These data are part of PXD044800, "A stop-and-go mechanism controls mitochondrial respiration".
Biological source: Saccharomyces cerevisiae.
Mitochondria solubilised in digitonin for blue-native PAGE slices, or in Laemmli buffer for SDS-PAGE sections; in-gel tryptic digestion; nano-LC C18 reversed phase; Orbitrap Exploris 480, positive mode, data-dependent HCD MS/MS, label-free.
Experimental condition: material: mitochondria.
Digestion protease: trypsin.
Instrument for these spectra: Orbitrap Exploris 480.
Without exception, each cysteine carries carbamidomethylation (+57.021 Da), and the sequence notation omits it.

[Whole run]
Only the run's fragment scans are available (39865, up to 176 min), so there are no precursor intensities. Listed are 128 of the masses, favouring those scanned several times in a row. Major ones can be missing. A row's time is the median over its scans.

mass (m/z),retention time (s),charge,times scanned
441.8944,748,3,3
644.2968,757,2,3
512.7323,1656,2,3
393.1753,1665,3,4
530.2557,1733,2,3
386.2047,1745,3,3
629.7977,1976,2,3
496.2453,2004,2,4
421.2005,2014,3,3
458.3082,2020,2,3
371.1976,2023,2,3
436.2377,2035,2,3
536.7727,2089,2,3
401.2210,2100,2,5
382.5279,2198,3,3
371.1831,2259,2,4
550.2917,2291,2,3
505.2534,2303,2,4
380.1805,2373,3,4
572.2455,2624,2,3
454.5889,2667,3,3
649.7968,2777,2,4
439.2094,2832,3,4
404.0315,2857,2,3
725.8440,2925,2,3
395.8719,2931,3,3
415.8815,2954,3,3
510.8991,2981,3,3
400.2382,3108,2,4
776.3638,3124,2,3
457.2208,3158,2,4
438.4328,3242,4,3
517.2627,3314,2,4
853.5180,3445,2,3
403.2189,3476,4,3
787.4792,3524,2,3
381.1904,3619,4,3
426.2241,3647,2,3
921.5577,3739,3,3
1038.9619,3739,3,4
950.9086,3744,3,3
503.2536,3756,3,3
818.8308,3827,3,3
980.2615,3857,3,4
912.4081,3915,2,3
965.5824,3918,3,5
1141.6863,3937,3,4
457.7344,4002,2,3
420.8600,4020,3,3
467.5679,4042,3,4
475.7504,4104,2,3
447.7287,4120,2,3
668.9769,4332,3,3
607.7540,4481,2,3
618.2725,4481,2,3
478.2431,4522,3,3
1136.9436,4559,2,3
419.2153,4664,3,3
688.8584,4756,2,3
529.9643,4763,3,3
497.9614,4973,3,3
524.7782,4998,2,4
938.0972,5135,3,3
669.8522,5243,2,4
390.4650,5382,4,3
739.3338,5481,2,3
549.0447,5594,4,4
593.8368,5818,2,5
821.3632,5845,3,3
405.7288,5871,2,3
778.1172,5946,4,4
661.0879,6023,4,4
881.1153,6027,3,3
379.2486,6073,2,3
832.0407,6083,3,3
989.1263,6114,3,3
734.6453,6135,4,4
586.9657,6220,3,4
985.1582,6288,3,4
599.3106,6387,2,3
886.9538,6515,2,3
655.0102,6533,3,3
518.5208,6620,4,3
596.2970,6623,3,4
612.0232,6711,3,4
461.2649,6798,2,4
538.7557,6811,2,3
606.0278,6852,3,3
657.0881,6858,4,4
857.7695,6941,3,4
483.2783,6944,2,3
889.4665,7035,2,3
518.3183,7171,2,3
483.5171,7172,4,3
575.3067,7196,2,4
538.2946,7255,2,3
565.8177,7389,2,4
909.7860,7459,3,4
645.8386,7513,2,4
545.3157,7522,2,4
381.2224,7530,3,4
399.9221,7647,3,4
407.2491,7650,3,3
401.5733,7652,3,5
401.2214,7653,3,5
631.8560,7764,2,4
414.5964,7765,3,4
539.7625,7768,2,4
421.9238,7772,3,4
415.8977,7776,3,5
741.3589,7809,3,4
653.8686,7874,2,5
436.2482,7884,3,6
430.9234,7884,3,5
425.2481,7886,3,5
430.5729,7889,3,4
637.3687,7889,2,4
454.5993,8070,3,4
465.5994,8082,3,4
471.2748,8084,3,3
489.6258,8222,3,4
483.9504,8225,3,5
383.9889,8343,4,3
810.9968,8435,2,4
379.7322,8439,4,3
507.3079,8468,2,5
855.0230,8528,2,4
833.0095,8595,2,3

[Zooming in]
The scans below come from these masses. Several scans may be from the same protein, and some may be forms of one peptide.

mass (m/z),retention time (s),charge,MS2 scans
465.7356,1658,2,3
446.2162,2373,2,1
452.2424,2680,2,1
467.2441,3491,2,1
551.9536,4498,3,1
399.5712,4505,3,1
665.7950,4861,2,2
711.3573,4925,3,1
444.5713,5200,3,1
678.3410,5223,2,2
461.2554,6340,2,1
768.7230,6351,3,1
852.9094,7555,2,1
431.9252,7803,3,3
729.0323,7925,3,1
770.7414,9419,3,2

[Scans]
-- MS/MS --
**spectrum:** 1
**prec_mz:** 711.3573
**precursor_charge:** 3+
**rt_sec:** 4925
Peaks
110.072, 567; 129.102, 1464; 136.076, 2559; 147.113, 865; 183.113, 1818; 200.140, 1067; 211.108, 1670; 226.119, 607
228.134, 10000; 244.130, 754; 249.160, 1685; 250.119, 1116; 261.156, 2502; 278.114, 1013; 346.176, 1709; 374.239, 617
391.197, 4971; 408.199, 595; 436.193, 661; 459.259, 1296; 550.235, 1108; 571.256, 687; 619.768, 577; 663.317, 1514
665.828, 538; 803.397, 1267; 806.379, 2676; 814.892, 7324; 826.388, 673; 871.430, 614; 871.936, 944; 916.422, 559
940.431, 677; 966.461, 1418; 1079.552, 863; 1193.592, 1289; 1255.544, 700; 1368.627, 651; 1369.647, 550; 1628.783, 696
Fragment annotation:
228.134  b(2)
814.892  y(14)^2
391.197  b(3)
806.379  y(14)-NH3^2
136.076  Imm-Y
261.156  y(2)
211.108  b(2)-NH3
663.317  internal PSNHNL
129.102  y(1)-H2O
966.461  y(8)
1193.592  y(10)
803.397  y(7)
250.119  internal NY-CO
550.235  internal PSNHN
200.140  a(2)
278.114  internal NY
871.936  y(15)^2 isotope
147.113  y(1)
1079.552  y(9)
244.130  y(2)-NH3
1628.783  y(14)
436.193  internal PSNH
374.239  y(3)
871.430  y(15)^2
110.072  Imm-H
665.828  y(11)^2
Rank 1: LNYIPSNHNLYNNSNINK
Confidence: firm, 99%

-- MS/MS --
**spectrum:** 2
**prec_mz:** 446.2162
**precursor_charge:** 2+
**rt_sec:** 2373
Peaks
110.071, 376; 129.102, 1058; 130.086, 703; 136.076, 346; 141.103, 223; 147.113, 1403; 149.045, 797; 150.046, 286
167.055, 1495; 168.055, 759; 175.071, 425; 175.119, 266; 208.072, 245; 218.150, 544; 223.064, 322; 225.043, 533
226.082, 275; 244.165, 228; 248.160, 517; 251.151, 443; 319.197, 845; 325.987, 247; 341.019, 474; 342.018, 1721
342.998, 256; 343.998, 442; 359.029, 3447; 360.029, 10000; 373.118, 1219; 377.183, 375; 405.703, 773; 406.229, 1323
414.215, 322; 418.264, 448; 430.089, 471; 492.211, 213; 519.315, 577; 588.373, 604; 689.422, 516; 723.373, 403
Fragment annotation:
147.113  y(1)
406.229  y(4)
373.118  b(3)
129.102  y(1)-H2O
319.197  y(3)
130.086  y(1)-NH3
519.315  y(5)
248.160  y(2)
414.215  parent-CH4SO^2
226.082  b(2)
208.072  b(2)-H2O
Rank 1: (pyro)-QNM(ox)LSATK
Confidence: firm, 99%

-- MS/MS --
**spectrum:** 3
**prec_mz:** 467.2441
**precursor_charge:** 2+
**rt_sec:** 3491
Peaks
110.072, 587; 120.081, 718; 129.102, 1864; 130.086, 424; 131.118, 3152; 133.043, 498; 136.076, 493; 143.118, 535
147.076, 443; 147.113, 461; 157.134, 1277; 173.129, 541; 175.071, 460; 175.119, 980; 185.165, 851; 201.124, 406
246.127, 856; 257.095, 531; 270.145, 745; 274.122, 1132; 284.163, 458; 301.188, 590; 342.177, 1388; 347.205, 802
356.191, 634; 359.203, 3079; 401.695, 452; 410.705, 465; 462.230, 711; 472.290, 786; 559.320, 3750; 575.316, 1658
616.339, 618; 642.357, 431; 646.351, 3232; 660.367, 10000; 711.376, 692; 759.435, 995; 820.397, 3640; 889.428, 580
Fragment annotation:
660.367  y(6)
559.320  y(5)
820.397  y(7)
359.203  y(3)
342.177  y(3)-NH3
274.122  b(2)
175.119  y(1)
246.127  a(2)
472.290  y(4)
173.129  internal SL-CO
133.043  Imm-C(cam)
410.705  y(7)^2
401.695  y(7)-H2O^2
642.357  y(6)-H2O
201.124  internal SL
Rank 1: LCTSLPSR
Confidence: firm, 99%

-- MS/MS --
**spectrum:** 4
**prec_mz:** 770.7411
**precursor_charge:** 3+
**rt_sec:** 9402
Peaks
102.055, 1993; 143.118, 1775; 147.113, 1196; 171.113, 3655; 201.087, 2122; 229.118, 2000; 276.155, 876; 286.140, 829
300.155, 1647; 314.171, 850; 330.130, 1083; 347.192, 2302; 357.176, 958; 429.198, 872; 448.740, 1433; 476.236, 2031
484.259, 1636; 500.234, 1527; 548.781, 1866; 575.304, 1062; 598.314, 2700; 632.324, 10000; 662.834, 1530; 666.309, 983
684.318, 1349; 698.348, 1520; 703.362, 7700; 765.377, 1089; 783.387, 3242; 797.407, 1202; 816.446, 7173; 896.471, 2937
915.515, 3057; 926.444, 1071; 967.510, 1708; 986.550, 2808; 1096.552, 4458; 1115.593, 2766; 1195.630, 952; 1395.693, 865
Fragment annotation:
632.324  y(6)
703.362  y(7)
816.446  y(8)
1096.552  b(11)
171.113  b(2)
783.387  b(8)
915.515  y(9)
896.471  b(9)
986.550  y(10)
1115.593  y(11)
347.192  y(3)
201.087  internal AE
476.236  y(4)
229.118  internal EV
102.055  Imm-E
143.118  a(2)
967.510  b(10)
300.155  internal AEV
500.234  b(5)
684.318  b(7)
147.113  y(1)
765.377  b(8)-H2O
330.130  internal VDD
575.304  y(5)
666.309  b(7)-H2O
357.176  internal AGVE
1195.630  b(12)
276.155  y(2)
429.198  internal AEVE
1395.693  b(14)
314.171  internal LAE
286.140  internal AVD
Rank 1: VAVDDPSVLAEVEAVLAGVEAEK
Confidence: firm, 99%

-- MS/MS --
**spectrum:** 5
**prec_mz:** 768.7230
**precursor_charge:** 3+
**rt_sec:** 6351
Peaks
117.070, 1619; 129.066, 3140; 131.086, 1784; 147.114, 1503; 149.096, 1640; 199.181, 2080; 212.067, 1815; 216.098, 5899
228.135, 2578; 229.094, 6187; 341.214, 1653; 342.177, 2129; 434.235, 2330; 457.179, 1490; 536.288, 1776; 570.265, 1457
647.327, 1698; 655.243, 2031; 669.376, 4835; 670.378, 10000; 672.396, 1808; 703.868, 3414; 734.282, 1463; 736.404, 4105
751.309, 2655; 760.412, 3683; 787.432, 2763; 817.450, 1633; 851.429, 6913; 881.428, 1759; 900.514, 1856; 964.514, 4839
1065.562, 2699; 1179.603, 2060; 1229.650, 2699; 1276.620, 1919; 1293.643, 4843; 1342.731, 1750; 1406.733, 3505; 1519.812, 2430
Fragment annotation:
851.429  y(7)
229.094  internal NN
216.098  b(2)
1293.643  y(11)
964.514  y(8)
736.404  y(6)
760.412  y(13)^2
1406.733  y(12)
703.868  y(12)^2
787.432  y(7)-CH4SO
1065.562  y(9)
1229.650  y(11)-CH4SO
228.135  internal NI
1519.812  y(13)
342.177  internal NNI
1179.603  y(10)
655.243  b(6)-NH3
1276.620  y(11)-NH3
900.514  y(8)-CH4SO
536.288  y(4)
1342.731  y(12)-CH4SO
647.327  y(11)^2
147.114  y(1)
457.179  internal NNNN
Rank 1: TNNNNNIIINNTLDSLM(ox)NKK
Confidence: firm, 99%

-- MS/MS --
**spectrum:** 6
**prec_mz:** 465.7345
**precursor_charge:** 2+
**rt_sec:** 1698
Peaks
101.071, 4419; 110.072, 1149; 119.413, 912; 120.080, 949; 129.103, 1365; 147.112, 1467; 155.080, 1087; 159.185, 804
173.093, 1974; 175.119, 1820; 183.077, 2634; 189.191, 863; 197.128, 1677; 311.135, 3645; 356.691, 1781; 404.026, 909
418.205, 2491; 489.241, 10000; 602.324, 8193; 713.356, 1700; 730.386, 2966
Fragment annotation: no ion series assigned
Rank 1: not identified

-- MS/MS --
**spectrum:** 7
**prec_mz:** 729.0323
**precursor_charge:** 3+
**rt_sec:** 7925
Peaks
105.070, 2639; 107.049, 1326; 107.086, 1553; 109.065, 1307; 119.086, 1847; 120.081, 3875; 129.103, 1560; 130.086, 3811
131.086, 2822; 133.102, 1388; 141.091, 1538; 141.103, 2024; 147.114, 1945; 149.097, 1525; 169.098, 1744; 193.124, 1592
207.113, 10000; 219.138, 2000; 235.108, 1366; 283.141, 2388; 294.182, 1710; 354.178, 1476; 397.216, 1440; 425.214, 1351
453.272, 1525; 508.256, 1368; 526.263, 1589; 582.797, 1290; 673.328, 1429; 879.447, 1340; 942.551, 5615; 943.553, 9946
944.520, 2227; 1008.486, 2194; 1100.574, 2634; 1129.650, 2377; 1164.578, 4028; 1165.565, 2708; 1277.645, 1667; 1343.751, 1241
Fragment annotation:
207.113  a(2)
1164.578  y(10)
120.081  Imm-F
130.086  y(1)-NH3
1100.574  y(10)-CH4SO
283.141  internal PAN
1008.486  y(8)
147.114  y(1)
294.182  y(2)
1277.645  y(11)
526.263  internal PANAAT
129.103  y(1)-H2O
354.178  internal PANA
235.108  b(2)
425.214  internal PANAA
879.447  y(7)
582.797  y(10)^2
Rank 1: SFPANAATFLGVEM(ox)THSLFK via the M+1 peak
Confidence: good, 85%

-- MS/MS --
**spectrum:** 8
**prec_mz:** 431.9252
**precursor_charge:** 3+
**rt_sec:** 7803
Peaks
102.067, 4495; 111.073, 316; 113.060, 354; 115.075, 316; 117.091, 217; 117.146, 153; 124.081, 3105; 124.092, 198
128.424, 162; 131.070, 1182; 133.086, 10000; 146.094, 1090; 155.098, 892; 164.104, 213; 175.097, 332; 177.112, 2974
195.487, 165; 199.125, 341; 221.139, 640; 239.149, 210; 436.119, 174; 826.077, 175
Fragment annotation: no ion series assigned
Rank 1: no peptide assigned

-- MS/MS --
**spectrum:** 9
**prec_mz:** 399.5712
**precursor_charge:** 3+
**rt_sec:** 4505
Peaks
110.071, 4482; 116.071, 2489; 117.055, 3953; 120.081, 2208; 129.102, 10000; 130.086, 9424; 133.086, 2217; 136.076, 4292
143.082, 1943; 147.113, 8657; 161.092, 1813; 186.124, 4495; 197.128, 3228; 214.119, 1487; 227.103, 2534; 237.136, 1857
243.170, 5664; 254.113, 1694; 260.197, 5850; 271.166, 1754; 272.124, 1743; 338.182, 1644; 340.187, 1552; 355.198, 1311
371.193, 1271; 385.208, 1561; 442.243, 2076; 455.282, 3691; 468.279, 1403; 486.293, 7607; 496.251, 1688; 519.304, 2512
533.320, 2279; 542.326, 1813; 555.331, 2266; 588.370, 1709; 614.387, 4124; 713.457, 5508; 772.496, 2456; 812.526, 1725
Fragment annotation:
129.102  y(1)-H2O
130.086  y(1)-NH3
147.113  y(1)
260.197  y(2)
243.170  y(2)-NH3
110.071  Imm-H
455.282  y(8)^2
772.496  y(7)
555.331  y(10)^2
161.092  a(2)
588.370  y(5)
496.251  b(5)
338.182  internal TVH
Rank 1: STVHAITNIIK
Confidence: firm, 99%

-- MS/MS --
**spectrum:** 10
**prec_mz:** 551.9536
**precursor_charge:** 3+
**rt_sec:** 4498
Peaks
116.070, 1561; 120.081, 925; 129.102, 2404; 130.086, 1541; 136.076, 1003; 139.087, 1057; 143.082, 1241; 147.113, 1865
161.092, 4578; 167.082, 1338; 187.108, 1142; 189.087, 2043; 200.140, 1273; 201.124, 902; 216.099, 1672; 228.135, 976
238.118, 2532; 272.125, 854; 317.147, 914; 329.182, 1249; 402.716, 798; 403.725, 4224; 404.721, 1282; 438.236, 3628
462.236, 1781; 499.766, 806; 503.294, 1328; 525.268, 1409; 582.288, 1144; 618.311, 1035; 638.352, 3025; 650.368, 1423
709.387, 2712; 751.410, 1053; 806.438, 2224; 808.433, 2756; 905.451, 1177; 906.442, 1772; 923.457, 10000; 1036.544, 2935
Fragment annotation:
923.457  y(8)
161.092  a(2)
1036.544  y(9)
808.433  y(7)
129.102  y(1)-H2O
189.087  b(2)
147.113  y(1)
462.236  y(8)^2
906.442  y(8)-NH3
216.099  internal TN
130.086  y(1)-NH3
650.368  y(5)
503.294  y(4)
404.721  y(7)^2
200.140  internal NL-CO
329.182  internal TNL
905.451  y(8)-H2O
751.410  y(6)
618.311  b(6)
228.135  internal NL
120.081  Imm-F
317.147  internal TTN
272.125  b(3)-H2O
Rank 1: TSTTNLLN(deam)GTFNNKK
Confidence: firm, 99%

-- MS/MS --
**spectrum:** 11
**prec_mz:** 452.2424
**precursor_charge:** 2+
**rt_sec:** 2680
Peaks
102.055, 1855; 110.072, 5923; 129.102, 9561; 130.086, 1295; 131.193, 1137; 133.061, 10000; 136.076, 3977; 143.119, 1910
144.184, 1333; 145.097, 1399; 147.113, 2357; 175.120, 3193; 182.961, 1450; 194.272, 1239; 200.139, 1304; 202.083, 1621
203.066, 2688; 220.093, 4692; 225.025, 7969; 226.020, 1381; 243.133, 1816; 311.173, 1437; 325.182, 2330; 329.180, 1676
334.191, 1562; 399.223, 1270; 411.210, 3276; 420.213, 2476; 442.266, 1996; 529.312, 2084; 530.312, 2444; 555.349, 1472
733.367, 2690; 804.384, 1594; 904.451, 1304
Fragment annotation:
133.061  y(1)
220.093  y(2)
203.066  y(2)-NH3
442.266  b(4)
102.055  Imm-E
329.180  b(3)
202.083  y(2)-H2O
555.349  b(5)
311.173  b(3)-H2O
200.139  b(2)
Rank 1: AKELLESN
Confidence: good, 90%

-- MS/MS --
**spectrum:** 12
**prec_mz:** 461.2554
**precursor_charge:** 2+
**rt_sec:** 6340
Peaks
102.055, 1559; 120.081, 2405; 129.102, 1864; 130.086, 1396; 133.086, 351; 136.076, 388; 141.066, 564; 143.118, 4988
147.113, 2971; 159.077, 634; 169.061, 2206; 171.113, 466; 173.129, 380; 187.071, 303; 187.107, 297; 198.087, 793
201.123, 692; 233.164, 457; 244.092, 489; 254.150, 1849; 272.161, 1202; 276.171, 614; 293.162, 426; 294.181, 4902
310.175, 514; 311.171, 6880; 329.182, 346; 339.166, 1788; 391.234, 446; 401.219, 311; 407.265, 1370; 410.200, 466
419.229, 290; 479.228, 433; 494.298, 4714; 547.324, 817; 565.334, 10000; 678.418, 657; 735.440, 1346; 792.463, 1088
Fragment annotation:
565.334  y(5)
143.118  internal GI-CO
294.181  y(2)
494.298  y(4)
147.113  y(1)
120.081  Imm-F
169.061  b(2)-H2O
129.102  y(1)-H2O
254.150  internal IAS-H2O
339.166  b(4)-H2O
102.055  a(1)
130.086  y(1)-NH3
407.265  y(3)
735.440  y(7)
272.161  internal IAS
792.463  y(8)
547.324  y(5)-H2O
201.123  internal SL
678.418  y(6)
159.077  a(2)
276.171  y(2)-H2O
244.092  b(3)
410.200  b(5)-H2O
171.113  internal GI
173.129  internal SL-CO
329.182  internal GIAS
187.071  b(2)
419.229  internal ASLF
Rank 1: EGGIASLFK
Confidence: firm, 99%

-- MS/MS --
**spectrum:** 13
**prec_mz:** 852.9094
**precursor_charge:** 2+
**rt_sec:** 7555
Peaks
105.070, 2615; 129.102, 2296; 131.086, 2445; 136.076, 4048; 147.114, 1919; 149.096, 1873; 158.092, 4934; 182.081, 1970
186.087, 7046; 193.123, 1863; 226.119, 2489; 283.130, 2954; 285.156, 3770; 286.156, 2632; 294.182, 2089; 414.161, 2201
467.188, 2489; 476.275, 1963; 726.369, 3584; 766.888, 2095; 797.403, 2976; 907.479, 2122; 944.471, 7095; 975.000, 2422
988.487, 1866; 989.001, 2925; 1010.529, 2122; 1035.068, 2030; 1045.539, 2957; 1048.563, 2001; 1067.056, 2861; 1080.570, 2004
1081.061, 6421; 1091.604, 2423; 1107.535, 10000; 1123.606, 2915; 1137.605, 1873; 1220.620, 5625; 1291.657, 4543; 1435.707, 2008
Fragment annotation:
1107.535  y(9)
944.471  y(8)
1220.620  y(10)
1291.657  y(11)
136.076  Imm-Y
726.369  y(6)
797.403  y(7)
467.188  b(6)-H2O
129.102  y(1)-H2O
414.161  b(5)
766.888  y(14)^2
1435.707  y(13)
476.275  y(4)
147.114  y(1)
Rank 1: DGPGSALYFASYEISK
Confidence: firm, 99%

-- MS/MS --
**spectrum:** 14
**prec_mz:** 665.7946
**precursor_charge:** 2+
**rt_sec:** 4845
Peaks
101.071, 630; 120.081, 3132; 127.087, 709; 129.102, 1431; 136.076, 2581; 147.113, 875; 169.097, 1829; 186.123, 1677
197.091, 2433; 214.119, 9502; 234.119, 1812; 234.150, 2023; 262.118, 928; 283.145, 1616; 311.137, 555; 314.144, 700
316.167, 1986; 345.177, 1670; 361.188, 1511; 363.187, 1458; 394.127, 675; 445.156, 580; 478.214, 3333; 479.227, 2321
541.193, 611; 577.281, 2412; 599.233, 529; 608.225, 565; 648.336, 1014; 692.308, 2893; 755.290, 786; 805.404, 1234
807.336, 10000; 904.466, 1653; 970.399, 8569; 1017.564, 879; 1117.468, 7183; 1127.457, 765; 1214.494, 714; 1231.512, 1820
Fragment annotation:
807.336  y(7)
214.119  b(2)
970.399  y(8)
1117.468  y(9)
478.214  y(4)
120.081  Imm-F
692.308  y(6)
136.076  Imm-Y
197.091  b(2)-NH3
577.281  y(5)
1231.512  y(10)
186.123  a(2)
345.177  y(3)-H2O
283.145  internal FY-CO
361.188  b(3)
363.187  y(3)
129.102  y(1)-H2O
262.118  internal NF
147.113  y(1)
1214.494  y(10)-NH3
394.127  internal YDD
541.193  internal FYDD
445.156  internal DDVD
311.137  internal FY
Rank 1: VNFYDDVDESK
Confidence: firm, 99%

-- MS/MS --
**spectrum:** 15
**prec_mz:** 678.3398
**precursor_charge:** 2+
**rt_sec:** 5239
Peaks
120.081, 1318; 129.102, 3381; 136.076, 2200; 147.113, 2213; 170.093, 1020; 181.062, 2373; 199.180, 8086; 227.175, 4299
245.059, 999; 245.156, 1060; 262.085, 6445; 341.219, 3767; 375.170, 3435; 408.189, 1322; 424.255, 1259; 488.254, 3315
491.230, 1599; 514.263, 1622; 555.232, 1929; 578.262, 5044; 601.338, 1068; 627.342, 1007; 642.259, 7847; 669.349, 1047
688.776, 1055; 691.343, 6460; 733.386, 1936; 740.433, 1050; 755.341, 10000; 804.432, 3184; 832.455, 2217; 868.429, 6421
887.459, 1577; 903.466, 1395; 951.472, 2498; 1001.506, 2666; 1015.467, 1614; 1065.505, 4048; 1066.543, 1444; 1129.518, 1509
Fragment annotation:
755.341  y(6)
199.180  a(2)
642.259  y(5)
262.085  internal NM(ox)
868.429  y(7)
227.175  b(2)
1065.505  y(9)-CH4SO
341.219  b(3)
375.170  y(3)-NH3
129.102  y(1)-H2O
488.254  b(4)
147.113  y(1)
555.232  y(4)
1015.467  y(8)
424.255  b(4)-CH4SO
601.338  b(5)
Rank 1: LLNM(ox)ILSM(diox)MNK
Confidence: tentative, 60%
Runners-up: LLNM(ox)ILSMM(diox)NK [speculative, 30%]

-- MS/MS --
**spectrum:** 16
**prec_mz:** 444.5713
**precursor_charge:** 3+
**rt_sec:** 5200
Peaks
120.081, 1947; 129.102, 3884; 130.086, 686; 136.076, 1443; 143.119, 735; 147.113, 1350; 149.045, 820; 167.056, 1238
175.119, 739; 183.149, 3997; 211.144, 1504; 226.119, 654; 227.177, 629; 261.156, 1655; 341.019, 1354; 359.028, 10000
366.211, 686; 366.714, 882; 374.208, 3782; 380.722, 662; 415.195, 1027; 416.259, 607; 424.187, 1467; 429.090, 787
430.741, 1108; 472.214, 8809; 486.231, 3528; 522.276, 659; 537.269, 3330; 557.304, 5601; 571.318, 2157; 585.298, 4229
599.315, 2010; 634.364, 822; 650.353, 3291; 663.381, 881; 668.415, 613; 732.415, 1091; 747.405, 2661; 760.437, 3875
Fragment annotation:
472.214  b(4)
557.304  a(5)
585.298  b(5)
129.102  y(1)-H2O
374.208  y(6)^2
747.405  y(6)
261.156  y(2)
147.113  y(1)
130.086  y(1)-NH3
226.119  b(2)-NH3
Rank 1: KNNDLILEMNK
Confidence: fair, 80%

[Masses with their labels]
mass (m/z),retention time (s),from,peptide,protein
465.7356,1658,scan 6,unknown,-
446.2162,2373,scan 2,(pyro)-QNM(ox)LSATK,CRC1
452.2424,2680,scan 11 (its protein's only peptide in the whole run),AKELLESN,MRF1 (rests on one peptide)
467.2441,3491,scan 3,LCTSLPSR,MIC27
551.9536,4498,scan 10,TSTTNLLN(deam)GTFNNKK,VAR1
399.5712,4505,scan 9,STVHAITNIIK,CRC1
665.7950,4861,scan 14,VNFYDDVDESK,MIC27
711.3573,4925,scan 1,LNYIPSNHNLYNNSNINK,VAR1
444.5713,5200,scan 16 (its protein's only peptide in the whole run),KNNDLILEMNK (uncertain),"YSW1, if the peptide is right (rests on one peptide)"
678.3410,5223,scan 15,LLNM(ox)ILSM(diox)MNK (site uncertain),VAR1
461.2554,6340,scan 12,EGGIASLFK,CRC1
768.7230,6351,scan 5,TNNNNNIIINNTLDSLM(ox)NKK,VAR1
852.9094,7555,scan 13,DGPGSALYFASYEISK,CRC1
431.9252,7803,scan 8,unknown,-
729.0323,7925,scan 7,SFPANAATFLGVEM(ox)THSLFK via the M+1 peak,CRC1
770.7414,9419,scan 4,VAVDDPSVLAEVEAVLAGVEAEK,HXT6 (or a close relative)

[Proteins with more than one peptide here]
- Scans 1, 5, 10 and 15: 4 peptides of Small ribosomal subunit protein uS3m (VAR1, P02381). These scans cover residues 5-35, 342-356 and 368-385 of its 398 residues.
- Scans 2, 7, 9, 12 and 13: 5 peptides of Mitochondrial carnitine carrier (CRC1, Q12289). These scans cover residues 70-80, 187-195, 204-219, 274-281 and 304-323 of its 327 residues.
- Scans 3 and 14: 2 peptides of MICOS complex subunit MIC27 (MIC27, P50945). These scans cover residues 2-12 and 142-149 of its 234 residues.